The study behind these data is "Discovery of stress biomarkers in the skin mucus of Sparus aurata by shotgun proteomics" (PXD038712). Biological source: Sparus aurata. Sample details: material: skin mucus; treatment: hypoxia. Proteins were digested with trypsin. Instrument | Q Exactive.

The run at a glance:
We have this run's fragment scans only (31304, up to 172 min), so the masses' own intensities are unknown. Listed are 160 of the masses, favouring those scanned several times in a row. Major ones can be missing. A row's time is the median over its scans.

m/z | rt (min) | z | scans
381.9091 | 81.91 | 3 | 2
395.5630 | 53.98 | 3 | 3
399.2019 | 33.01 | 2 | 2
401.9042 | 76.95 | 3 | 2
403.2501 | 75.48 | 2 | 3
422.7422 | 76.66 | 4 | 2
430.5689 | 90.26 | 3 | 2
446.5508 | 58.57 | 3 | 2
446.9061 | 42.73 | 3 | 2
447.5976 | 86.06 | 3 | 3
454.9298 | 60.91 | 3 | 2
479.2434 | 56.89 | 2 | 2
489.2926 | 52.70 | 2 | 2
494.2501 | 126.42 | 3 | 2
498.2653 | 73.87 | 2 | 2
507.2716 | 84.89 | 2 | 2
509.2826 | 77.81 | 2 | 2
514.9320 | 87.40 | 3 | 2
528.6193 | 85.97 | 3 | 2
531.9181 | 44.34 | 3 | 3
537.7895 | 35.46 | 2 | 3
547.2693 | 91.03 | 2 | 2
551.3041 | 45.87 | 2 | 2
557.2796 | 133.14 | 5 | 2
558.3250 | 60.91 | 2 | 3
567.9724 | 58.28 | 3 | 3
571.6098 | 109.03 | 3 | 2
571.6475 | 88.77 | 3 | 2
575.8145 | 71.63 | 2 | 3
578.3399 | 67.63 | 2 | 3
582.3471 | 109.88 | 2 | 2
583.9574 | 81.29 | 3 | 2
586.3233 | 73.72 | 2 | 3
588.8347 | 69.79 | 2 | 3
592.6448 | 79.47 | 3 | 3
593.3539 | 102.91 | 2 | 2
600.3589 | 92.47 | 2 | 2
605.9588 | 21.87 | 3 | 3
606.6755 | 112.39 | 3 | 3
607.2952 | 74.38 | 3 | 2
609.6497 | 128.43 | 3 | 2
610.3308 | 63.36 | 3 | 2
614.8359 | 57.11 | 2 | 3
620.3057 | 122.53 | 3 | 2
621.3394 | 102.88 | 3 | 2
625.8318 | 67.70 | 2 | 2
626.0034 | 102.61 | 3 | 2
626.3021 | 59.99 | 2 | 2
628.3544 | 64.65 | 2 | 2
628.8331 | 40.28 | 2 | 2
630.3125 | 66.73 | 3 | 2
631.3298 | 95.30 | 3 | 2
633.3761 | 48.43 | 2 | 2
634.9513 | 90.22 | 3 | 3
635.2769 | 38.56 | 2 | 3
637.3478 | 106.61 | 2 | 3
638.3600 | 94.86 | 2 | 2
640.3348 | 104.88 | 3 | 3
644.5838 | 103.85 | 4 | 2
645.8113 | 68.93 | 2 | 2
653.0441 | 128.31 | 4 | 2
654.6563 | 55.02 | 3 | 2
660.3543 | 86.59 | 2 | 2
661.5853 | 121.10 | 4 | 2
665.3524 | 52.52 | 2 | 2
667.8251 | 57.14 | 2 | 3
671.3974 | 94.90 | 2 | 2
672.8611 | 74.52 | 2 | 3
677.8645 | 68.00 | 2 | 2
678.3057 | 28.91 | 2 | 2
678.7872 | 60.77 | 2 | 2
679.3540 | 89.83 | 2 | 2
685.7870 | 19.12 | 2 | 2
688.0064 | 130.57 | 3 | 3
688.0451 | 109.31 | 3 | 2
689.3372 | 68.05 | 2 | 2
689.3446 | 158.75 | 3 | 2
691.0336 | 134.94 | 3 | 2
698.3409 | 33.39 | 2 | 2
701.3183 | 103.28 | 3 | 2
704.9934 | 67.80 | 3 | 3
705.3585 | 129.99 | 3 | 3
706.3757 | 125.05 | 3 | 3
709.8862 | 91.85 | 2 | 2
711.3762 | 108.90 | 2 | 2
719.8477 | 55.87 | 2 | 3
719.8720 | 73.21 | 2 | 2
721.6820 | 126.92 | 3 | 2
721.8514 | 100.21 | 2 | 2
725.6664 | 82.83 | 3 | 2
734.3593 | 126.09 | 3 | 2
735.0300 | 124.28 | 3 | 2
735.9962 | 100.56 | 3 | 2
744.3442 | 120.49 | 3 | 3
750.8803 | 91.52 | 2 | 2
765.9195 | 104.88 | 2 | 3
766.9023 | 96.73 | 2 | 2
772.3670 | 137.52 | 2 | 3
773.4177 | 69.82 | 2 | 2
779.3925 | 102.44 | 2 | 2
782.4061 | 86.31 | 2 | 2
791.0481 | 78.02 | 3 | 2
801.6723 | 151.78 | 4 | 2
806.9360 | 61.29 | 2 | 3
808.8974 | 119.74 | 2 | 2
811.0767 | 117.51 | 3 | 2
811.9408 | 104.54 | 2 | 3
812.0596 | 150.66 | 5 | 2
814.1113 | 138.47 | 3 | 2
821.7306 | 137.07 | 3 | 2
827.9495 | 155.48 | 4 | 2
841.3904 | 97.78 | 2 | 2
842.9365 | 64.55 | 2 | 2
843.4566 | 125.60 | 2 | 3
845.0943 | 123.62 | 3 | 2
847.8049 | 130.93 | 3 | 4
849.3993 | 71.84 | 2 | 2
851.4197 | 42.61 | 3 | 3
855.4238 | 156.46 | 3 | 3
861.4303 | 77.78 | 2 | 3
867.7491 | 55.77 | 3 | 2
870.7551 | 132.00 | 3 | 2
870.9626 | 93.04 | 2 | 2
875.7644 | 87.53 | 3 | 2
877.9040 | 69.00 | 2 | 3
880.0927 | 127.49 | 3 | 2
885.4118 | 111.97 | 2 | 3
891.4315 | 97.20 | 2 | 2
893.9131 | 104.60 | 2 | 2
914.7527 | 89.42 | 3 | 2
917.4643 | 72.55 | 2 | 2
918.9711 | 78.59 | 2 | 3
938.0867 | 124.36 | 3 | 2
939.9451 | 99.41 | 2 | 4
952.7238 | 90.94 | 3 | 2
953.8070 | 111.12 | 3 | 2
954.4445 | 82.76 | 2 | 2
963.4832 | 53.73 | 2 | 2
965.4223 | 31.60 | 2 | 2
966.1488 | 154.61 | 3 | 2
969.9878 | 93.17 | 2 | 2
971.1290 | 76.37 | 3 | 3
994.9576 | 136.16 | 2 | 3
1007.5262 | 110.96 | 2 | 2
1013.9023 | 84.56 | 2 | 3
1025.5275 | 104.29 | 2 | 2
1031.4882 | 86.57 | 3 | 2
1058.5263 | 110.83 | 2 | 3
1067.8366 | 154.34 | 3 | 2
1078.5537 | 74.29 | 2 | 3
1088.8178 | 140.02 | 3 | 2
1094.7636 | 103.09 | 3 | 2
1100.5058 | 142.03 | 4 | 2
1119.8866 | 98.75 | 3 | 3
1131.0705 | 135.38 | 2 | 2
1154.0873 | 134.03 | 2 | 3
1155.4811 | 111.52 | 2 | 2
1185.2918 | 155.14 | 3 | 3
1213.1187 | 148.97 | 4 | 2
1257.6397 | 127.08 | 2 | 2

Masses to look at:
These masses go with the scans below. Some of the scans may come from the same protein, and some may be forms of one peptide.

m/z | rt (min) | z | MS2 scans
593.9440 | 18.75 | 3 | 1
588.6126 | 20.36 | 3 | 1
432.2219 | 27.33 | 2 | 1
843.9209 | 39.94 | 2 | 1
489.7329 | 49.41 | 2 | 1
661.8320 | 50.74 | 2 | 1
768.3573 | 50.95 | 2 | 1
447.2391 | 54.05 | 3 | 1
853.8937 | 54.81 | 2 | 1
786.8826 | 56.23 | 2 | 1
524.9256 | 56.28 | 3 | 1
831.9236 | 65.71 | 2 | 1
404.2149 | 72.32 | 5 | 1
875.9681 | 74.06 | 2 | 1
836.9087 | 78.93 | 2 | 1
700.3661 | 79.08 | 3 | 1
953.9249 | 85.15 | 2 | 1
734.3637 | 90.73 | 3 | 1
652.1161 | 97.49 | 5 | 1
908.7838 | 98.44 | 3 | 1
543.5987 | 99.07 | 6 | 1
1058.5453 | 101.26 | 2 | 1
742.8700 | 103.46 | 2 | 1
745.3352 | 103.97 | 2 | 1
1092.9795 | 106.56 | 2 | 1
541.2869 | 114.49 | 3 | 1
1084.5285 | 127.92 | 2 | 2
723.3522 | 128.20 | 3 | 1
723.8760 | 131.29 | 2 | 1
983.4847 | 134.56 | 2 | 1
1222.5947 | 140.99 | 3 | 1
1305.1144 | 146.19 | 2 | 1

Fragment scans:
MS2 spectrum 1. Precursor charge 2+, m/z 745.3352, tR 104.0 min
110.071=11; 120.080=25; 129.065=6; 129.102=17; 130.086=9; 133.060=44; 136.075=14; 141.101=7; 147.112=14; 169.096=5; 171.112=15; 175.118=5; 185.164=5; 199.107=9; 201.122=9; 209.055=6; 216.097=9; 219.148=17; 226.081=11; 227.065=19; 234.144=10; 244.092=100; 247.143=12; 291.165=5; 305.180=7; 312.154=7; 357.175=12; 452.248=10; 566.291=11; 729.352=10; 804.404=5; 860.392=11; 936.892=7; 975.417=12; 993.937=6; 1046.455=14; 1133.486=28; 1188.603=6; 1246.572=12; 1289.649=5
Peak identities: y1 +K (147.112); y2 +S (234.144); y3 +A (305.180); y4 +F (452.248); y5 +N (566.291); y6 +Y (729.352); y7 +M (860.392); y8 +D (975.417); y9 +A (1046.455); y10 +S (1133.486); y11 +L (1246.572); b2 +DQ (244.092); b3 +L (357.175); y1-H2O (129.102); y1-NH3 (130.086); b2-H2O (226.081); b2-NH3 (227.065); a2 (216.097); int(LS) (201.122); imm F (120.080); imm Y (136.075)
Candidate sequences:
1. DQLSADMYNFASK: secure, 99%

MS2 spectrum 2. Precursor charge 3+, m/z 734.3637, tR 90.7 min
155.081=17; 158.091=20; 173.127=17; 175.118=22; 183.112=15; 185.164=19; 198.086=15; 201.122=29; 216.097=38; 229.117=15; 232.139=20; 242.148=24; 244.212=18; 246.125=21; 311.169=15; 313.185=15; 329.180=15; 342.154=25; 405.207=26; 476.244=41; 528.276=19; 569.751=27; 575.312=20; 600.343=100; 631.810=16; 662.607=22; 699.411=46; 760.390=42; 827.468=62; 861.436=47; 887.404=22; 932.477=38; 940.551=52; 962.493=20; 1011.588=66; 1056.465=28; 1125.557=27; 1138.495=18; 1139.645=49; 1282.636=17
Peak identities: y4 (405.207); y5 +A (476.244); y6 +V (575.312); y8 +GQ (760.390); y9 +T (861.436); y10 +A (932.477); b10-H2O (1138.495); b10-H2O(2+) (569.751); a2 (246.125)
Candidate sequences:
1. C[Carbamidomethyl]LSVHPDM[Oxidation]VTIATGQVAGNSK: probable, 90%

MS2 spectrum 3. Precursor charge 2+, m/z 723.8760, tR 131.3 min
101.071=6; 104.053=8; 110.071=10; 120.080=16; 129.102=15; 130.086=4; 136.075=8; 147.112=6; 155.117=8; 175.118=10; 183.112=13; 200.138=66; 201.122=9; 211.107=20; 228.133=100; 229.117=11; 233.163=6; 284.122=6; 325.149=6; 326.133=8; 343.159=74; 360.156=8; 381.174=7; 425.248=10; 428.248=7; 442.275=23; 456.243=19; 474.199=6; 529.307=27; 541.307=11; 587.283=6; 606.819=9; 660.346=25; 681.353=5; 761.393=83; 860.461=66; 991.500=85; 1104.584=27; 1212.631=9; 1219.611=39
Peak identities: y1 +R (175.118); y4 +PLG (442.275); y5 +S (529.307); y6 +M (660.346); y7 +T (761.393); y8 +V (860.461); y9 +M (991.500); y10 +I (1104.584); y11 +D (1219.611); b2 +NL (228.133); b3 +D (343.159); b4 +I (456.243); b5 +M (587.283); y4-NH3 (425.248); b2-NH3 (211.107); b3-H2O (325.149); b3-NH3 (326.133); a2 (200.138); a4 (428.248); int(VT-H2O) (183.112); int(VT) (201.122); int(LD) (229.117); int(DIM) (360.156); imm M (104.053)
Candidate sequences:
1. NLDIMVTMSPLGR: secure, 99%

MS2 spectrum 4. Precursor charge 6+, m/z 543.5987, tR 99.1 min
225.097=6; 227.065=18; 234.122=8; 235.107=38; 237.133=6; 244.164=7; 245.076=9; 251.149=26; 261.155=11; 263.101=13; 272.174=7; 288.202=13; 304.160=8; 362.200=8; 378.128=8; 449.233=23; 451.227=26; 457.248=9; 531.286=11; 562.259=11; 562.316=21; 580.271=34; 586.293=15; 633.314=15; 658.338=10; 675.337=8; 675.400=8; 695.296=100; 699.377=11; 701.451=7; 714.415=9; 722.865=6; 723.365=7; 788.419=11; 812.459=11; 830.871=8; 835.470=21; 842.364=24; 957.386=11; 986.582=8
Peak identities: y3 +GGK (261.155); y4 +T (362.200); y5 +S (449.233); y6 +I (562.316); y7 +L (675.400); y8 +H (812.459); y12(2+) (633.314); b16(2+) (830.871)
Candidate sequences:
1. APSHEYGGHSSHVTNVAFLHDNSHLISTGGK: probable, 90%

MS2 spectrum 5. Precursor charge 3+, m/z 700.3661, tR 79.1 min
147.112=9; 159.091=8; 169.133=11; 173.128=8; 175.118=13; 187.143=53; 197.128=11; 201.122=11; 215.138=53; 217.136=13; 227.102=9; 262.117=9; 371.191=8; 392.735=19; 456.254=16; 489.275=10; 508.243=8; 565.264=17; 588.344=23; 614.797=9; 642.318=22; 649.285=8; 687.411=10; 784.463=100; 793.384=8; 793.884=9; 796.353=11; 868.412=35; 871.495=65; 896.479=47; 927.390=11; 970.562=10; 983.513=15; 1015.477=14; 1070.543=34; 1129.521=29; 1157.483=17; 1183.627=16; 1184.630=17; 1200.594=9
Peak identities: y1 +R (175.118); y4 +QSV (489.275); y5 +V (588.344); y6 +V (687.411); y7 +P (784.463); y7(2+) (392.735); y8 +S (871.495); y9 +V (970.562); b5 (642.318); b7 +PE (868.412); b8 +F (1015.477); b8(2+) (508.243); b9 +N (1129.521); b9(2+) (565.264); b10(2+) +V (614.797); int(PV-CO) (169.133); int(PV) (197.128); int(EP) (227.102); int(FN) (262.117)
Candidate sequences:
1. VQREEPEFNVSPVVQSVR: secure, 99%

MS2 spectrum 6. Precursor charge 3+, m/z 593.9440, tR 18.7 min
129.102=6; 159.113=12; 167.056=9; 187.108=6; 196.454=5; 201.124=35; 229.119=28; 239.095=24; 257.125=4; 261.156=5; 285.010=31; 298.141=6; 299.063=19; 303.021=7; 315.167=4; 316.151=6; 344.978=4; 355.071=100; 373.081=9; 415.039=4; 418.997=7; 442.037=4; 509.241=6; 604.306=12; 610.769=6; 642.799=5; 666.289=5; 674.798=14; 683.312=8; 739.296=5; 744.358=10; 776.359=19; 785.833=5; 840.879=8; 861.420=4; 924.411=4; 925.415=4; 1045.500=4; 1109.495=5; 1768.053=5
Peak identities: y2 +NK (261.156); y4 +TM[Oxidation] (509.241); y6 +DD (739.296); y8 +GK (924.411); y10 +NA (1109.495); y12(2+) +QQ (683.312); y14(2+) +SV (776.359); y15(2+) +E (840.879); b2 +VE (229.119); b3 +S (316.151); y1-H2O (129.102); y10-CH4SO (1045.500); y11-NH3(2+) (610.769); y12-NH3(2+) (674.798); y14-CH4SO(2+) (744.358); b3-H2O (298.141); a2 (201.124); int(SVQ) (315.167); y8+i (925.415)
Candidate sequences:
1. VESVQQNAGKDDTM[Oxidation]NK: secure, 99%

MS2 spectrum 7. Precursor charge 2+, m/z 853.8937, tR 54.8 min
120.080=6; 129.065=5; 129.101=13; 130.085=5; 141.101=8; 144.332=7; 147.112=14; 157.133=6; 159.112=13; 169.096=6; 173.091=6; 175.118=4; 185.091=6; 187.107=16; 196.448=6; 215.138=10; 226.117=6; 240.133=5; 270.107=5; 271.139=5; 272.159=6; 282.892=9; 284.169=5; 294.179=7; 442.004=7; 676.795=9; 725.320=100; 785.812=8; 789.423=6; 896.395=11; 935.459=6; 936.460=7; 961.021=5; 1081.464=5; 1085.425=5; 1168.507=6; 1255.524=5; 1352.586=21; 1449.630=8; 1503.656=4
Peak identities: y1 +K (147.112); y2 +F (294.179); y6 (725.320); y9 +GGG (896.395); y11 +NA (1081.464); y12 +S (1168.507); y13 +S (1255.524); y14 +P (1352.586); y14(2+) (676.795); y15 +P (1449.630); b2 +SV (187.107); y1-H2O (129.101); y1-NH3 (130.085); y16-NH3 (1503.656); b2-H2O (169.096); b3-H2O (240.133); a2 (159.112); int(AG) (129.065); int(PS) (185.091); imm F (120.080)
Candidate sequences:
1. SVAPPSSNAGGGMNDAFK: secure, 99%

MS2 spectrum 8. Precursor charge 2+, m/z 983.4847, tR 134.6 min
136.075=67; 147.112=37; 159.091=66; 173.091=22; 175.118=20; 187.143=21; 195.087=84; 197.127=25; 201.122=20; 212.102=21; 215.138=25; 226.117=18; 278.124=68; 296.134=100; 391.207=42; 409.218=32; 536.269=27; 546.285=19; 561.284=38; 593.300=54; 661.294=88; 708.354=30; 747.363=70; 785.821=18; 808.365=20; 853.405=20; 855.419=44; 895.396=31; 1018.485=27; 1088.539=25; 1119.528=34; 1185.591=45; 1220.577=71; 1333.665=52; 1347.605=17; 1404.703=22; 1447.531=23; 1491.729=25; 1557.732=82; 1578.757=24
Peak identities: y1 +K (147.112); y5 (661.294); y6 +F (808.365); y7 +S (895.396); y11 (1347.605); y13 +PL (1557.732); b2 +GH (195.087); b3 +T (296.134); b4 +L (409.218); b3-H2O (278.124); b4-H2O (391.207)
Candidate sequences:
1. GHTLPLGFTFSFPC[Carbamidomethyl]EQK: secure, 99%
Likely co-fragmented peptide: TAGC[Carbamidomethyl]SSALTTYFFGEDLK, 2+, precursor 984.46. Ions: b2 (173.091); y5 (561.284); y6 (708.354); y7 (855.419); y8 (1018.485); y9 (1119.528); y10 (1220.577); y11 (1333.665); y12 (1404.703); y13 (1491.729); y14 (1578.757)

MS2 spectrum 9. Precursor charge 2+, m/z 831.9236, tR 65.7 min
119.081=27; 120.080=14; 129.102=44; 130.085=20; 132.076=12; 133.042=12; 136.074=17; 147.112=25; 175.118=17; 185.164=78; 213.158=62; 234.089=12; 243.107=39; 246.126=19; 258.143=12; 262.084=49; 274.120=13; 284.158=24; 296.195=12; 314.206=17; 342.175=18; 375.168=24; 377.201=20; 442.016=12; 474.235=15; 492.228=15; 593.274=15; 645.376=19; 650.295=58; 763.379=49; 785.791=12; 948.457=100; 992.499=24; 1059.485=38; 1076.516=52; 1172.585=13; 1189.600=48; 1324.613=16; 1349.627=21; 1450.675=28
Peak identities: y1 +K (147.112); y3 +TE (377.201); y4 +D (492.228); y5 +T (593.274); y6 +G (650.295); y7 +L (763.379); y9 +GQ (948.457); y10 +Q (1076.516); y11 +L (1189.600); y12 +C[Carbamidomethyl] (1349.627); y13 +T (1450.675); b2 +LV (213.158); b3 +T (314.206); b4 +C[Carbamidomethyl] (474.235); y1-H2O (129.102); y1-NH3 (130.085); y2-H2O (258.143); y10-NH3 (1059.485); b3-H2O (296.195); a2 (185.164); int(TC[Carbamidomethyl]-CO) (234.089); int(C[Carbamidomethyl]L-CO) (246.126); int(TC[Carbamidomethyl]) (262.084); int(C[Carbamidomethyl]L) (274.120); int(TC[Carbamidomethyl]L) (375.168); imm C(cam) (133.042)
Candidate sequences:
1. LVTC[Carbamidomethyl]LQGQLGTDTEK: secure, 99%

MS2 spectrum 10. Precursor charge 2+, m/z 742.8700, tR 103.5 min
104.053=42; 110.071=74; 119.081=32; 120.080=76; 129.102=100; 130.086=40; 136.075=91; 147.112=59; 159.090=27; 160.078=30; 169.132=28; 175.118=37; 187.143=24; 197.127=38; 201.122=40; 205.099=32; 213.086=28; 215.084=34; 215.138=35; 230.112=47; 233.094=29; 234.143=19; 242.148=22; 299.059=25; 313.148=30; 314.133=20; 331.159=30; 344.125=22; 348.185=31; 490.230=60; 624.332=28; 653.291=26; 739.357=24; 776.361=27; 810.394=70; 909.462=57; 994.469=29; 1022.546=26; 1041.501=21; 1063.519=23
Peak identities: y1 +K (147.112); y2 +S (234.143); y3 +N (348.185); y5 +YL (624.332); y6 +D (739.357); y7 +A (810.394); y8 +V (909.462); y9 +L (1022.546); b2 +MT (233.094); y1-H2O (129.102); y1-NH3 (130.086); y3-NH3 (331.159); b2-H2O (215.084); b3-H2O (344.125); a2 (205.099); int(TL-CO) (187.143); int(TL-H2O) (197.127); int(TL) (215.138); imm M (104.053); imm Y (136.075)
Candidate sequences:
1. MTETLVADYLNSK: secure, 99%

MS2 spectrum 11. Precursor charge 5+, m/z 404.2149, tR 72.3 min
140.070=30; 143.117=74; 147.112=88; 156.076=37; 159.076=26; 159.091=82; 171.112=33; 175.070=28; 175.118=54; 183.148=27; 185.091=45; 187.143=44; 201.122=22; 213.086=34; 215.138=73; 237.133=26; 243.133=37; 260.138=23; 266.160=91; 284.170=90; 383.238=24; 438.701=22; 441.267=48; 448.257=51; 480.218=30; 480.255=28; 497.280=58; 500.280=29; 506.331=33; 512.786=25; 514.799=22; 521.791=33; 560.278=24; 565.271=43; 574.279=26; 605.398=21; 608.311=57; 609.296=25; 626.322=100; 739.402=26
Peak identities: y1 +K (147.112); y2 +H (284.170); y3 +V (383.238); y4 +N (497.280); y5 +E (626.322); y6 +I (739.402); b2 +IE (243.133); y2-H2O (266.160); y4-NH3 (480.255); y5-H2O (608.311); y5-NH3 (609.296); a2 (215.138); int(LG-CO) (143.117); int(GT) (159.076); int(LG) (171.112); int(PD-CO) (185.091); int(PD) (213.086); int(VH) (237.133); int(ENVH) (480.218); imm W (159.091)
Candidate sequences:
1. IETWHKPDLGTIENVHK: probable, 90%

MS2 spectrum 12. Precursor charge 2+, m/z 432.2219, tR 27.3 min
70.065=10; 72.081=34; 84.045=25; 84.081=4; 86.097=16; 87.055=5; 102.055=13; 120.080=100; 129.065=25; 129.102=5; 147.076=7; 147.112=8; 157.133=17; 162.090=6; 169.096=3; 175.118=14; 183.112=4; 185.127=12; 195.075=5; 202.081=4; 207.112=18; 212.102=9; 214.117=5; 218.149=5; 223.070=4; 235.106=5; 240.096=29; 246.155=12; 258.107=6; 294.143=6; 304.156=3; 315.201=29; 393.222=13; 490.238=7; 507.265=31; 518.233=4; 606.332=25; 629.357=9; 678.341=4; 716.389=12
Peak identities: y1 +R (175.118); y2 +A (246.155); y3 +F (393.222); y4 +N (507.265); y5 +V (606.332); b2 +EQ (258.107); y4-NH3 (490.238); b2-H2O (240.096); a1 (102.055); int(VN) (214.117); imm V (72.081); imm E-H2O (84.045); imm N (87.055); imm F (120.080)
Candidate sequences:
1. EQVNFAR: secure, 99%

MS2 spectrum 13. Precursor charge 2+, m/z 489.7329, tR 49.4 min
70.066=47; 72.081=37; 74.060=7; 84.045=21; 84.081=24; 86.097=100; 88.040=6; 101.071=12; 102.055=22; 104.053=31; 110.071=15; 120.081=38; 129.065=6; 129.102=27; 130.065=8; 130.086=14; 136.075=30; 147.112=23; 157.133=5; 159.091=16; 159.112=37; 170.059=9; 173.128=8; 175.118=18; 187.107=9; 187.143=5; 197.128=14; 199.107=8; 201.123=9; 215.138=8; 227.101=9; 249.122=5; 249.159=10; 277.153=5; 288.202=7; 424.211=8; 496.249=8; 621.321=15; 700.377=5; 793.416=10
Peak identities: y1 +K (147.112); y5 (621.321); y7(2+) +PE (424.211); y1-H2O (129.102); y1-NH3 (130.086); imm P (70.066); imm T (74.060); imm E-H2O (84.045); imm K-NH3 (84.081); imm E (102.055); imm M (104.053); imm F (120.081)
Candidate sequences:
1. MPEPFTEK: probable, 90%

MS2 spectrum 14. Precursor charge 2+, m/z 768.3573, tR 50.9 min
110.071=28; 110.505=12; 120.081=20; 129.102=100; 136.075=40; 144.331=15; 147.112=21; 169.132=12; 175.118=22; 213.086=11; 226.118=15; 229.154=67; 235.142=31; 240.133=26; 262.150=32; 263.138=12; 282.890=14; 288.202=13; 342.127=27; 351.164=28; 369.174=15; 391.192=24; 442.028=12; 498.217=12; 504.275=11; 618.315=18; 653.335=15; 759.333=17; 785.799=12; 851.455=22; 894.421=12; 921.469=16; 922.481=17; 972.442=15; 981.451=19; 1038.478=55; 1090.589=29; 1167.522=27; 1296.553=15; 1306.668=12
Peak identities: y1 +R (175.118); y2 +S (262.150); y3 +E (391.192); y4 +I (504.275); y5 +N (618.315); y7 +FE (894.421); y8 +S (981.451); y9 +G (1038.478); y10 +E (1167.522); y11 +E (1296.553); b2 +[Gln->pyro-Glu]-QK (240.133); b3 +E (369.174); b4 +E (498.217); b3-H2O (351.164); prec-H2O(2+) (759.333); imm F (120.081)
Candidate sequences:
1. [Gln->pyro-Glu]-QKEEGSFENIESR: probable, 90%

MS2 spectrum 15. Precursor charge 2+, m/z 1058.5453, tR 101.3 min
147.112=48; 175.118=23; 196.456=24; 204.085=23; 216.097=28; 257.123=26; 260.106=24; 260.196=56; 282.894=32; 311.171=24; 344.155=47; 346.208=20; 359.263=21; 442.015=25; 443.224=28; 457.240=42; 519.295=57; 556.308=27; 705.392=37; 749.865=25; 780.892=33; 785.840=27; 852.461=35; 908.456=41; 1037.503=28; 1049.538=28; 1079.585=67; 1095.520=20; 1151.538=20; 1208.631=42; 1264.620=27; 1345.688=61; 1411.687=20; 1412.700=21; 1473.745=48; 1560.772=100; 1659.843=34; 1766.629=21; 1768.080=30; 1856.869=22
Peak identities: y1 +K (147.112); y2 +L (260.196); y3 +V (359.263); y4 +C[Carbamidomethyl] (519.295); y6 +SV (705.392); y7 +F (852.461); y10 +GGI (1079.585); y11 +E (1208.631); y12 +H (1345.688); y14 +GA (1473.745); y15 +S (1560.772); y15(2+) (780.892); y16 +V (1659.843); b4 (457.240); b5 +V (556.308); b9 (908.456); b10 +E (1037.503); b12 +GG (1151.538); b13 +I (1264.620); b14 +F (1411.687); b15(2+) +S (749.865); b18 +VC[Carbamidomethyl]V (1856.869); b3-H2O (311.171); prec-H2O(2+) (1049.538); int(SQ) (216.097); int(QQ) (257.123); int(VC[Carbamidomethyl]) (260.106); int(SQQ) (344.155); int(SQQV) (443.224); b14+i (1412.700)
Candidate sequences:
1. ISQQVSGAHEGGIFSVC[Carbamidomethyl]VLK: secure, 99%

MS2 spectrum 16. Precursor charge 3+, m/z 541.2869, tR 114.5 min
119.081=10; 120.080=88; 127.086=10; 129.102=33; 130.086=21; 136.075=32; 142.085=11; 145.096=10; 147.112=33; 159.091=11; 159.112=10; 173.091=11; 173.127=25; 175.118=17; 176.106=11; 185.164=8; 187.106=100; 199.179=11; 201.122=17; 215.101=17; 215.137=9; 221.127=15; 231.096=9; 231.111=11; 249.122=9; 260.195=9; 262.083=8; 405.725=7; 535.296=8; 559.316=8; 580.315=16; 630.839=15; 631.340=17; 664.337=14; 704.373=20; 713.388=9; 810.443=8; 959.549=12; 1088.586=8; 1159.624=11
Peak identities: y1 +K (147.112); y2 +I (260.195); y8 (959.549); y9 +E (1088.586); y10 +A (1159.624); y10(2+) (580.315); y11(2+) +T (630.839); y12(2+) +F (704.373); b2 +DV (215.101); y1-H2O (129.102); y1-NH3 (130.086); a2 (187.106); int(TA-CO) (145.096); int(TA) (173.091); int(FT-CO) (221.127); int(FT-H2O) (231.111); int(FT) (249.122); imm F (120.080); y11(2+)+i (631.340)
Candidate sequences:
1. DVFTAESEVRDIIK: secure, 99%

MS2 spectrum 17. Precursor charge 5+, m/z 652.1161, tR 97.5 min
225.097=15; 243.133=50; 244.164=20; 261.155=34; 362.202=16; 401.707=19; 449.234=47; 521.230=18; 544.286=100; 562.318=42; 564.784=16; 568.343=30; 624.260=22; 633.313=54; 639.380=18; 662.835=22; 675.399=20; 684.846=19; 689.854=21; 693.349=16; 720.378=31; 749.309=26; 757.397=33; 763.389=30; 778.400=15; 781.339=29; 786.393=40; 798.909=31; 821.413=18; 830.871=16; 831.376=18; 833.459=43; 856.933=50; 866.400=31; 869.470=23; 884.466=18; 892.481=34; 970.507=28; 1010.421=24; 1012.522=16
Same neutral mass as scan 4, in a different charge state, but 2 min earlier. Shared peaks include scan 4's b16(2+), y3, y4, y5, y6, y7 and y12(2+).
Peak identities: y3 +GGK (261.155); y4 +T (362.202); y5 +S (449.234); y6 +I (562.318); y7 +L (675.399); y11(2+) (564.784); y12(2+) +H (633.313); y13(2+) +L (689.854); y14(2+) +F (763.389); y15(2+) +A (798.909); b12(2+) (624.260); b15(2+) +VTN (781.339); b15(3+) (521.230); b16(2+) +V (830.871); b17(2+) +A (866.400); b16(2+)+i (831.376)
Candidate sequences:
1. APSHEYGGHSSHVTNVAFLHDNSHLISTGGK: probable, 90%

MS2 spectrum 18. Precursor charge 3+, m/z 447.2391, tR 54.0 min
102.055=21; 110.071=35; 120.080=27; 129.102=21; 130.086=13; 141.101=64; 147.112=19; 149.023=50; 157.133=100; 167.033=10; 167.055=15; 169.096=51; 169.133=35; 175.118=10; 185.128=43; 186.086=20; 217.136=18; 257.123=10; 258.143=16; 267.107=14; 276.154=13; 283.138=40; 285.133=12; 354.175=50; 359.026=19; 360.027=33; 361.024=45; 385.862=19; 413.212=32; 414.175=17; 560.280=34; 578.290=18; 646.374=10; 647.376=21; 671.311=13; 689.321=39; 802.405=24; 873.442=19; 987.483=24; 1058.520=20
Peak identities: y1 +K (147.112); y2 +E (276.154); y3 +H (413.212); y4 +F (560.280); y5 +E (689.321); y6 +L (802.405); y7 +A (873.442); y8 +N (987.483); y9 +A (1058.520); y10(2+) +P (578.290); y10(3+) (385.862); b2 +LA (185.128); y1-H2O (129.102); y1-NH3 (130.086); y2-H2O (258.143); y5-H2O (671.311); a2 (157.133); int(AP-CO) (141.101); int(AP) (169.096); int(AN) (186.086); int(ANA) (257.123); int(HE) (267.107); int(PAN) (283.138); int(FH) (285.133); int(APAN) (354.175); int(EFH) (414.175); imm E (102.055); imm H (110.071); imm F (120.080)
Candidate sequences:
1. LAPANALEFHEK: secure, 99%

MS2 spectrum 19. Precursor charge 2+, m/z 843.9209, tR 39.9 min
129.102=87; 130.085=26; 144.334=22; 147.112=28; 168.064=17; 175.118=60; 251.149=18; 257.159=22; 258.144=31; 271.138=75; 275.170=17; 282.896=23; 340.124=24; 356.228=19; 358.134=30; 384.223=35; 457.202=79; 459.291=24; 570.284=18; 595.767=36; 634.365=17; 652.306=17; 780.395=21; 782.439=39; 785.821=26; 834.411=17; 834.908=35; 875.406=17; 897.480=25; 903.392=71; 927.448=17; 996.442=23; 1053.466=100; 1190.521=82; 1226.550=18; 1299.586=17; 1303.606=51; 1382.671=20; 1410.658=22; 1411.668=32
Peak identities: y1 +R (175.118); y10 (996.442); y11 +G (1053.466); y12 +H (1190.521); y12(2+) (595.767); y13 +L (1303.606); y13(2+) (652.306); b3 +AAQ (271.138); b4 +I (384.223); b6 +LH (634.365); a4 (356.228); prec-H2O(2+) (834.908)
Candidate sequences:
1. AAQILHGGGTFSNSGNR: probable, 90%

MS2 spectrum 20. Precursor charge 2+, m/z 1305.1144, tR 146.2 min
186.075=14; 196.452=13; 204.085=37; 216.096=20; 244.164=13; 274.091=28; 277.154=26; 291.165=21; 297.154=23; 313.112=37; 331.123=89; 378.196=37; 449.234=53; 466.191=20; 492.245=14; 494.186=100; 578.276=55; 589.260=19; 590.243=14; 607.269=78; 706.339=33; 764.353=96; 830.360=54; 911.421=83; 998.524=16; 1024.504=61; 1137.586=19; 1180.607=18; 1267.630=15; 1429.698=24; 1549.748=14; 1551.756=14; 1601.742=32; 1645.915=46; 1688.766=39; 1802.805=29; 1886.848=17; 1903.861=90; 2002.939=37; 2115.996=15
Peak identities: y3 +SGK (291.165); y4 +S (378.196); y5 +A (449.234); y6 +E (578.276); y7 +W (764.353); y8 +F (911.421); y9 +L (1024.504); y10 +I (1137.586); y12 +YE (1429.698); y14 +GD (1601.742); y15 +S (1688.766); y16 +N (1802.805); y17 +T (1903.861); y18 +V (2002.939); y19 +L (2115.996); b3 +DSQ (331.123); b4 +Y (494.186); b5 +L (607.269); b6 +V (706.339); y17-NH3 (1886.848); b3-H2O (313.112); b5-H2O (589.260); b5-NH3 (590.243); a4 (466.191); int(SQ) (216.096); int(YL) (277.154); int(SQYL) (492.245)
Candidate sequences:
1. DSQYLVTNSGDYEILFWEASSGK: probable, 90%

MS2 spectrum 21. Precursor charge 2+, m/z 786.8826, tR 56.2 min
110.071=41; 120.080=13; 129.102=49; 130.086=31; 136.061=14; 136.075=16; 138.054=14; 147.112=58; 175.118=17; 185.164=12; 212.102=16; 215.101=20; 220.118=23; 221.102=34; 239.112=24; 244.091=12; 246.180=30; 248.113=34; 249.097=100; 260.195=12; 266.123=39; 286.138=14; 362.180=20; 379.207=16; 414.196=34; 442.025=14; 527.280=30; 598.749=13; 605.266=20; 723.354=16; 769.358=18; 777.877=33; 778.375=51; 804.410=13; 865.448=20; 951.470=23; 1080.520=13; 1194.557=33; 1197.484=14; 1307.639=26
Peak identities: y1 +K (147.112); y2 +V (246.180); y7 (804.410); y8 +F (951.470); y9 +E (1080.520); y10 +N (1194.557); y11 +L (1307.639); b2 +QH (266.123); b3 +L (379.207); b6 +NEF (769.358); y1-H2O (129.102); y1-NH3 (130.086); b2-H2O (248.113); b2-NH3 (249.097); b3-NH3 (362.180); b5-NH3 (605.266); b10-NH3 (1197.484); b10-H2O(2+) (598.749); prec-H2O(2+) (777.877); prec-NH3(2+) (778.375); int(NE) (244.091); imm H (110.071); imm F (120.080)
Candidate sequences:
1. QHLNEFSNDELVK: secure, 99%

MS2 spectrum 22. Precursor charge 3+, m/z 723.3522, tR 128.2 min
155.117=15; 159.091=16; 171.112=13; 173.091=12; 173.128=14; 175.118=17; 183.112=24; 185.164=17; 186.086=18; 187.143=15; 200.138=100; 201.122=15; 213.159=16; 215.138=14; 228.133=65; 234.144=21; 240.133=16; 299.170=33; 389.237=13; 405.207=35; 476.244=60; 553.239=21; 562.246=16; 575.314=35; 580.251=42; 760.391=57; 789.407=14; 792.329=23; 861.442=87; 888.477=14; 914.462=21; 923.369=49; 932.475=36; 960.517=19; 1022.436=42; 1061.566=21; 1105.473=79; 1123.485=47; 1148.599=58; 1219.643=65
Compared with scan 2, the neutral mass is about 33.03 Da lighter. The peaks in common include scan 2's y4, y5, y6, y8, y9 and y10.
Peak identities: y2 +SK (234.144); y4 +GN (405.207); y5 +A (476.244); y6 +V (575.314); y8 +GQ (760.391); y9 +T (861.442); y10 +A (932.475); b5 (580.251); b7 +PD (792.329); b8 +M (923.369); b9 +V (1022.436); b10 +T (1123.485); b10(2+) (562.246); y10-H2O (914.462); b10-H2O (1105.473); b10-H2O(2+) (553.239); int(VA) (171.112); int(AT) (173.091); int(LS-CO) (173.128); int(LS-H2O) (183.112); int(GQ) (186.086); int(TI-CO) (187.143); int(QV-CO) (200.138); int(LS) (201.122); int(TI) (215.138); int(QV) (228.133); int(QVA) (299.170)
Candidate sequences:
1. C[Pyro-carbamidomethyl]LSVHPDMVTIATGQVAGNSK: favoured, 70%

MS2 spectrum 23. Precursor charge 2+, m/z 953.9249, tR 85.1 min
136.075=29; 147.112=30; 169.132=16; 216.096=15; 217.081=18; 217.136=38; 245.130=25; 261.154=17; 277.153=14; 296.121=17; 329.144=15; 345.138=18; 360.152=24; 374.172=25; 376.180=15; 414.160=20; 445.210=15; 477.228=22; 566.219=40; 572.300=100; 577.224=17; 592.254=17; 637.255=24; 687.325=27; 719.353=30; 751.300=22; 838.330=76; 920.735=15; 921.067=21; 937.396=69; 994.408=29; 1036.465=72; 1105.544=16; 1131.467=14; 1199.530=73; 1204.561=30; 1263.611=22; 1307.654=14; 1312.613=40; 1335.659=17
Peak identities: y1 +K (147.112); y5 (566.219); y6 +A (637.255); y7 +N (751.300); y8 +S (838.330); y9 +V (937.396); y10 +V (1036.465); y11 +Y (1199.530); y12 +L (1312.613); b2 +TD (217.081); b3 +Q (345.138); b4-H2O (414.160); b5-H2O (577.224); int(QS) (216.096); int(YL) (277.153); imm Y (136.075)
Candidate sequences:
1. TDQSYLYVVSNAGC[Carbamidomethyl]SDK: secure, 99%
Likely co-fragmented peptide: VPFDAATLHESSAMAAQHGMVDDGSGEK, 3+, precursor 953.43. Ions: y5 (477.228); y6 (592.254); y10 (994.408); y11 (1131.467)

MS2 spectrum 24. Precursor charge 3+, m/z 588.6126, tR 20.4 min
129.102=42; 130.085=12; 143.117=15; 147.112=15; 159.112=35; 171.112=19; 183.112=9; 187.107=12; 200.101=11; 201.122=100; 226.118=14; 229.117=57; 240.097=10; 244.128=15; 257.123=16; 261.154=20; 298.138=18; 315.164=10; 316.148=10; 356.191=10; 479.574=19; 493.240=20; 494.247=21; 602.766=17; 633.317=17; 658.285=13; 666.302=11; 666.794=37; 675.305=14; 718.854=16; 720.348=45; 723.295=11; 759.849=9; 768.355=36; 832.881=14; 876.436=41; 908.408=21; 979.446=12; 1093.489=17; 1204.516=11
Relative to scan 6, this peptide measures about 15.99 Da lighter. The peaks in common include scan 6's b2, b3 and y2. Shifted by that mass, divided by the ion's charge: scan 6's y4 to 493.240, y6 to 723.295, y8 to 908.408, y10 to 1093.489, y12(2+) to 675.305.
Peak identities: y1 +K (147.112); y2 +N (261.154); y4 +TM (493.240); y6 +DD (723.295); y8 +GK (908.408); y9 +A (979.446); y10 +N (1093.489); y12(2+) +QQ (675.305); y14(2+) +SV (768.355); y15(2+) +E (832.881); b2 +VE (229.117); b3 +S (316.148); y1-H2O (129.102); y1-NH3 (130.085); y2-NH3 (244.128); y11-NH3 (1204.516); y11-NH3(2+) (602.766); y12-H2O(2+) (666.302); y12-NH3(2+) (666.794); y14-NH3(2+) (759.849); b3-H2O (298.138); a2 (201.122); int(SV-CO) (159.112); int(SV) (187.107); int(QQ) (257.123); int(SVQ) (315.164)
Candidate sequences:
1. VESVQQNAGKDDTMNK: secure, 99%
Likely co-fragmented peptide: VAQGVSGSVQDK, 2+, precursor 587.81. Ions: b2 (171.112); b4 (356.191); y6 (633.317); y7 (720.348); y9 (876.436)

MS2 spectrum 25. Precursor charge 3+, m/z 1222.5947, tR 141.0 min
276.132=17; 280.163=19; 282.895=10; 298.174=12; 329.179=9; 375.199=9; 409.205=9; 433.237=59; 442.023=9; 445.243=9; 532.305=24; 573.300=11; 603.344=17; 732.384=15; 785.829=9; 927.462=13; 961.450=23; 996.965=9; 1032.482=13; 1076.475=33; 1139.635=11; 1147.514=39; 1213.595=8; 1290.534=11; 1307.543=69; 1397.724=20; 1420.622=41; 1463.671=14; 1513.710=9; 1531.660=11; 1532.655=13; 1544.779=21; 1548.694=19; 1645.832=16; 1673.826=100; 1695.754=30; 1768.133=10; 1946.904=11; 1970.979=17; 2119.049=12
Peak identities: y4 (433.237); y5 +V (532.305); y6 +A (603.344); y7 +E (732.384); y9 +ND (961.450); y10 +D (1076.475); y11 +A (1147.514); y12 +C[Carbamidomethyl] (1307.543); y13 +L (1420.622); y14 +Q (1548.694); y15 +F (1695.754); y18(2+) +PTV (996.965); b3 +LNT (329.179); b10 (1139.635); b12 +EE (1397.724); b13 +F (1544.779); b14 +E (1673.826); b17 +PTV (1970.979); y14-NH3 (1531.660); b16-H2O(2+) (927.462); a14 (1645.832); int(FQ) (276.132); int(PTV-H2O) (280.163); int(PTV) (298.174); int(VFQ) (375.199); int(PTVF) (445.243); int(PTVFQ) (573.300); y14-NH3+i (1532.655)
Candidate sequences:
1. LNTEALVLEREEFEPTVFQLC[Carbamidomethyl]ADNDEAVSQAK: secure, 99%

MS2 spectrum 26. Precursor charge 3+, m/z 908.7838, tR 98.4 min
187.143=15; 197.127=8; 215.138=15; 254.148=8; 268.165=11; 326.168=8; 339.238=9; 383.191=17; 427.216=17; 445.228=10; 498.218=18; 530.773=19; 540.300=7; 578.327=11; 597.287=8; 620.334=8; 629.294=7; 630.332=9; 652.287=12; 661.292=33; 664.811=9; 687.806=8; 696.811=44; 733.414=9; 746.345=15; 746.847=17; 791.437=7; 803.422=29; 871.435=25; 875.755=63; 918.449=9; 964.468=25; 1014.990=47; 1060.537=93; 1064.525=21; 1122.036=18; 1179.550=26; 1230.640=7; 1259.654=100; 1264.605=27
Peak identities: y7 (803.422); y8 +D (918.449); y15(2+) (871.435); y17(2+) +GE (964.468); y18(2+) +T (1014.990); y19(2+) +V (1064.525); y20(2+) +D (1122.036); y21(2+) +D (1179.550); y23(2+) +GL (1264.605); y24(3+) +P (875.755); b2 +VP (197.127); b3 +G (254.148); b6 +LDD (597.287); int(PGL) (268.165); int(PGLD) (383.191); int(PETV) (427.216); int(PGLDD) (498.218)
Candidate sequences:
1. VPGLDDVTGEPLVQRDDDTPETVTR: probable, 90%

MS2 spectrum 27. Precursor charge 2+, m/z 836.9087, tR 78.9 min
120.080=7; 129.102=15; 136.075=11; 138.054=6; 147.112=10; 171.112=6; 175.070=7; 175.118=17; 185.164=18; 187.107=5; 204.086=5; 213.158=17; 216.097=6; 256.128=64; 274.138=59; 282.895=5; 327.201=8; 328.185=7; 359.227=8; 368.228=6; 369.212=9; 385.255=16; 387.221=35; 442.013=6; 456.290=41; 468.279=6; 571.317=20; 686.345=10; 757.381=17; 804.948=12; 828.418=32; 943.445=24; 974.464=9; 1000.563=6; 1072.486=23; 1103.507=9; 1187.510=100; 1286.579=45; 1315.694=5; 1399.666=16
Peak identities: y1 +R (175.118); y3 +PL (385.255); y4 +A (456.290); y5 +D (571.317); y6 +D (686.345); y7 +A (757.381); y8 +A (828.418); y9 +D (943.445); y10 +E (1072.486); y11 +D (1187.510); y12 +V (1286.579); y13 +L (1399.666); b2 +SS (175.070); b3 +V (274.138); b4 +L (387.221); y3-NH3 (368.228); b3-H2O (256.128); b4-H2O (369.212); b5-H2O (468.279); a4 (359.227); int(VL-CO) (185.164); int(SV) (187.107); int(VL) (213.158); int(LVD) (328.185)
Candidate sequences:
1. SSVLVDEDAADDAPLR: secure, 99%

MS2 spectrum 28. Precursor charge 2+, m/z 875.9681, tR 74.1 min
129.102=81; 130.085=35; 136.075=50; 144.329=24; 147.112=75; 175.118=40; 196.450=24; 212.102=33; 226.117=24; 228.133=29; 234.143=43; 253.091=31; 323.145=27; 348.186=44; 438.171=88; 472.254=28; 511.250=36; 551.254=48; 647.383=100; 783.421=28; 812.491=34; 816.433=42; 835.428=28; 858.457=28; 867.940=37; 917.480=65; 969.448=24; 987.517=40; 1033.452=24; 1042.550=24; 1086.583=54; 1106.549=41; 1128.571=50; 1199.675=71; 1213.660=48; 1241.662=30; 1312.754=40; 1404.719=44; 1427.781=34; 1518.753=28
Peak identities: y1 +R (175.118); y8 (987.517); y9 +V (1086.583); y10 +I (1199.675); y11 +I (1312.754); y12 +D (1427.781); b3 +ANH (323.145); b4 +D (438.171); b5 +I (551.254)
Candidate sequences:
1. ANHDIIVDNQTIQLR via the M+1 peak: probable, 90%

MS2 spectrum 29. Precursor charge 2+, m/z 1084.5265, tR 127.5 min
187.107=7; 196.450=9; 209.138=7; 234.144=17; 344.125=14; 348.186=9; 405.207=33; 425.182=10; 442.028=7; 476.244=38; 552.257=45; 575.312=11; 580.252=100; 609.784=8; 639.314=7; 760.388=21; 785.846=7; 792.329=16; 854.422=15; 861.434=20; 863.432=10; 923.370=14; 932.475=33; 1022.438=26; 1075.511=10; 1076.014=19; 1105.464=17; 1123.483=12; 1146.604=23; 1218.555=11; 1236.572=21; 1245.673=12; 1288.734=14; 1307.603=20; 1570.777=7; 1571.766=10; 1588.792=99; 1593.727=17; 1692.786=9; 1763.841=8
Compared with scan 2, the neutral mass is about 33.03 Da lighter. The peaks in common include that scan's y4, y5, y6, y8, y9 and y10.
Peak identities: y2 +SK (234.144); y3 +N (348.186); y4 +G (405.207); y5 +A (476.244); y6 +V (575.312); y8 +GQ (760.388); y9 +T (861.434); y10 +A (932.475); y12 +TI (1146.604); y13 +V (1245.673); y16 +PDM (1588.792); y17(2+) +H (863.432); b3 +C[Pyro-carbamidomethyl]LS (344.125); b5 +VH (580.252); b7 +PD (792.329); b8 +M (923.370); b9 +V (1022.438); b10 +T (1123.483); b11 +I (1236.572); b12 +A (1307.603); b15 +TGQ (1593.727); b16 +V (1692.786); b17 +A (1763.841); y16-H2O (1570.777); y16-NH3 (1571.766); y17-H2O(2+) (854.422); b4-H2O (425.182); b11-H2O (1218.555); b11-H2O(2+) (609.784); a5 (552.257); prec-H2O(2+) (1075.511); prec-NH3(2+) (1076.014); int(SV) (187.107)
Candidate sequences:
1. C[Pyro-carbamidomethyl]LSVHPDMVTIATGQVAGNSK: favoured, 70%

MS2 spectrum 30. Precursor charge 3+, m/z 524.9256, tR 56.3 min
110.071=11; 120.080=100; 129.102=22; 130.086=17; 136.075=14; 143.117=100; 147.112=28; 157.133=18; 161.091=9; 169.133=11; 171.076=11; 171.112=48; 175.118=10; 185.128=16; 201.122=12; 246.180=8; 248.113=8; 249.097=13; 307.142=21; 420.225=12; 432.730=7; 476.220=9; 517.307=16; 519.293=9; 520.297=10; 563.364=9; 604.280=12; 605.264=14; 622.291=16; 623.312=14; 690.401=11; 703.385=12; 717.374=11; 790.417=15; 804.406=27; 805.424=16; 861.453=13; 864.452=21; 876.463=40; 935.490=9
The same neutral mass as scan 21, in a different charge state and at about the same time. Recurring here: scan 21's y1, y2 and y7.
Peak identities: y1 +K (147.112); y2 +V (246.180); y6 (717.374); y7 +S (804.406); b5 (622.291); y1-H2O (129.102); y1-NH3 (130.086); b2-H2O (248.113); b2-NH3 (249.097); b4-NH3 (476.220); b5-H2O (604.280); b5-NH3 (605.264); imm H (110.071); imm F (120.080)
Candidate sequences:
1. QHLNEFSNDELVK: probable, 90%

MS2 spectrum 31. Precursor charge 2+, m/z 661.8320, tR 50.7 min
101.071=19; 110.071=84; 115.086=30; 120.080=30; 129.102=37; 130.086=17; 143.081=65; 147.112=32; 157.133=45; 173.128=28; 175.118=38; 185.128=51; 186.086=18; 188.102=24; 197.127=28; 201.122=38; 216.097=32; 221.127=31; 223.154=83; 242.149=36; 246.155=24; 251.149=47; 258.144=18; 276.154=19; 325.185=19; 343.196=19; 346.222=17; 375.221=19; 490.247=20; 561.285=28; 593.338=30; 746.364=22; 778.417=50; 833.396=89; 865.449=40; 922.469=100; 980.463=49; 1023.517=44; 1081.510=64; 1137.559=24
Peak identities: y1 +K (147.112); y2 +E (276.154); y3 +V (375.221); y4 +D (490.247); y5 +A (561.285); y7 +NA (746.364); y8 +S (833.396); y9 +F (980.463); y10 +T (1081.510); b2 +AA (143.081); b3 +V (242.149); b4 +T (343.196); y1-H2O (129.102); y1-NH3 (130.086); y2-H2O (258.144); b4-H2O (325.185); a2 (115.086); imm F (120.080)
Candidate sequences:
1. AAVTFSNAADVEK: secure, 99%
Likely co-fragmented peptide: LANTGSGQSFLAR, 2+, precursor 661.35. Ions: y1 (175.118); b2 (185.128); y2 (246.155); y5 (593.338); y7 (778.417); y8 (865.449); y9 (922.469); y10 (1023.517); y11 (1137.559)

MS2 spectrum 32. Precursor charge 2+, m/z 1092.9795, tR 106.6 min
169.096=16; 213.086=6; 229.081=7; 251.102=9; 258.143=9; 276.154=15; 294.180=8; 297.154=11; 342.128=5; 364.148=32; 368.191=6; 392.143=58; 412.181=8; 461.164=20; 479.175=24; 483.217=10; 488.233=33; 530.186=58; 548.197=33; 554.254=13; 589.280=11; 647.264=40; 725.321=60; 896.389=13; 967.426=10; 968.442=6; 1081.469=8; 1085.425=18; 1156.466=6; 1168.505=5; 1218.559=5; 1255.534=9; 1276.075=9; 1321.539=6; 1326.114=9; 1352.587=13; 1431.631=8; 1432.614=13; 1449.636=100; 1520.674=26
Relative to scan 7, the neutral mass is about 478.17 Da heavier. The peaks in common include that scan's y2, y6, y9, y11, y12, y13, y14 and y15.
Peak identities: y2 +FK (294.180); y6 (725.321); y9 +GGG (896.389); y10 +A (967.426); y11 +N (1081.469); y12 +S (1168.505); y13 +S (1255.534); y14 +P (1352.587); y15 +P (1449.636); y16 +A (1520.674); b2 +[Acetyl]-AD (229.081); b3 +Y (392.143); b4 +S (479.175); y15-H2O (1431.631); y15-NH3 (1432.614); b4-H2O (461.164); b5-H2O (548.197); b6-H2O (647.264); a3 (364.148); int(AP) (169.096); int(YS) (251.102); int(SVA) (258.143); int(PPSSN) (483.217); int(PPSSNA) (554.254)
Candidate sequences:
1. [Acetyl]-ADYSSVAPPSSNAGGGMNDAFK: secure, 99%

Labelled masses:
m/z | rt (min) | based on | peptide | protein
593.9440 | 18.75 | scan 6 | VESVQQNAGKDDTM[Oxidation]NK | Uncharacterized protein (A0A671YKG0)
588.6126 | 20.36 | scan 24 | VESVQQNAGKDDTMNK | Uncharacterized protein (A0A671YKG0)
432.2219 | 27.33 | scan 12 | EQVNFAR | Echotoxin-2-like (A0A671XIL3)
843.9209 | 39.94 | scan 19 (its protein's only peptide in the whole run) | AAQILHGGGTFSNSGNR | cratb (rests on one peptide)
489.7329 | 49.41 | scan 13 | MPEPFTEK | Poly [ADP-ribose] polymerase (A0A671UDR1)
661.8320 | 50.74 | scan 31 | AAVTFSNAADVEK | Poly [ADP-ribose] polymerase (A0A671UDR1)
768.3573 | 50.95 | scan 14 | [Gln->pyro-Glu]-QKEEGSFENIESR | Uncharacterized protein (A0A671YKG0)
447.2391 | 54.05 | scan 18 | LAPANALEFHEK | Phosphatidylinositol transfer protein beta isoform (A0A671YA58)
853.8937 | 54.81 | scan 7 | SVAPPSSNAGGGMNDAFK | FUBP1
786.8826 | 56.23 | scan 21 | QHLNEFSNDELVK | ftr83
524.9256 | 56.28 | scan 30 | QHLNEFSNDELVK | ftr83
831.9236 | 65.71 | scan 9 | LVTC[Carbamidomethyl]LQGQLGTDTEK | arhgap17b
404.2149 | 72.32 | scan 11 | IETWHKPDLGTIENVHK | Phosphatidylinositol transfer protein beta isoform (A0A671YA58)
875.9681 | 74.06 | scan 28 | ANHDIIVDNQTIQLR via the M+1 peak | Poly [ADP-ribose] polymerase (A0A671UDR1)
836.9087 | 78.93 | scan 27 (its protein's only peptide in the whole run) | SSVLVDEDAADDAPLR | PH and SEC7 domain-containing protein 3-like (A0A671YNU8) (rests on one peptide)
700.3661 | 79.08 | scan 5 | VQREEPEFNVSPVVQSVR | Poly [ADP-ribose] polymerase (A0A671UDR1)
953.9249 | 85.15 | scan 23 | TDQSYLYVVSNAGC[Carbamidomethyl]SDK | AMT
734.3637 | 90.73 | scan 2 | C[Carbamidomethyl]LSVHPDM[Oxidation]VTIATGQVAGNSK | EML2
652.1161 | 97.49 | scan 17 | APSHEYGGHSSHVTNVAFLHDNSHLISTGGK | EML2
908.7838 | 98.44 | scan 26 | VPGLDDVTGEPLVQRDDDTPETVTR | AK3
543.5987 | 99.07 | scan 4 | APSHEYGGHSSHVTNVAFLHDNSHLISTGGK | EML2
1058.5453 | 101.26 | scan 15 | ISQQVSGAHEGGIFSVC[Carbamidomethyl]VLK | EML2
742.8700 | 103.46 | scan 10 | MTETLVADYLNSK | EIF4G2
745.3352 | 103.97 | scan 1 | DQLSADMYNFASK | arhgap17b
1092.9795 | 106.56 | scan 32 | [Acetyl]-ADYSSVAPPSSNAGGGMNDAFK | FUBP1
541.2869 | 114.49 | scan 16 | DVFTAESEVRDIIK | Poly [ADP-ribose] polymerase (A0A671UDR1)
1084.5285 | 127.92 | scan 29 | C[Pyro-carbamidomethyl]LSVHPDMVTIATGQVAGNSK (uncertain) | EML2, if the peptide is right
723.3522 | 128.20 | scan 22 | C[Pyro-carbamidomethyl]LSVHPDMVTIATGQVAGNSK (uncertain) | EML2, if the peptide is right
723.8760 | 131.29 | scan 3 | NLDIMVTMSPLGR | Echotoxin-2-like (A0A671XIL3)
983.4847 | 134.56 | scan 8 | GHTLPLGFTFSFPC[Carbamidomethyl]EQK | Phosphotransferase (A0A671VCB1)
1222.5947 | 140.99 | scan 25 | LNTEALVLEREEFEPTVFQLC[Carbamidomethyl]ADNDEAVSQAK | Poly [ADP-ribose] polymerase (A0A671UDR1)
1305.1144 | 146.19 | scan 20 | DSQYLVTNSGDYEILFWEASSGK | EML2

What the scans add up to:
- Scans 1 and 9: 2 peptides of Rho GTPase-activating protein 17 (arhgap17b, A0A671YHQ2). These scans cover residues 50-64 and 190-202 of its 810 residues.
- Scans 2, 4, 15, 17 and 20: 4 peptides of EMAP like 2 (EML2, A0A671WED7). These scans cover residues 260-280, 435-454, 667-689 and 759-789 of its 799 residues. Scans 22 and 29 may belong here too.
- Scans 3 and 12: 2 peptides of Echotoxin-2-like (LOC115571285, A0A671XIL3). These scans cover residues 131-137 and 151-163 of its 184 residues.
- Scans 5, 13, 16, 25, 28 and 31: 6 peptides of Poly [ADP-ribose] polymerase (LOC115581324, A0A671UDR1). These scans cover residues 70-84, 166-178, 291-298, 1219-1236, 1458-1489 and 1553-1566 of its 1853 residues.
- Scans 6, 14 and 24: 2 peptides of Uncharacterized protein (A0A671YKG0). These scans cover residues 142-154 and 693-708 of its 743 residues.
- Scans 7 and 32: 2 peptides of Far upstream element (FUSE) binding protein 1 (FUBP1, A0A671VBB2). These scans cover residues 2-23 of its 696 residues.
- Scans 11 and 18: 2 peptides of Phosphatidylinositol transfer protein beta isoform (LOC115582027, A0A671YA58). These scans cover residues 75-86 and 111-127 of its 269 residues.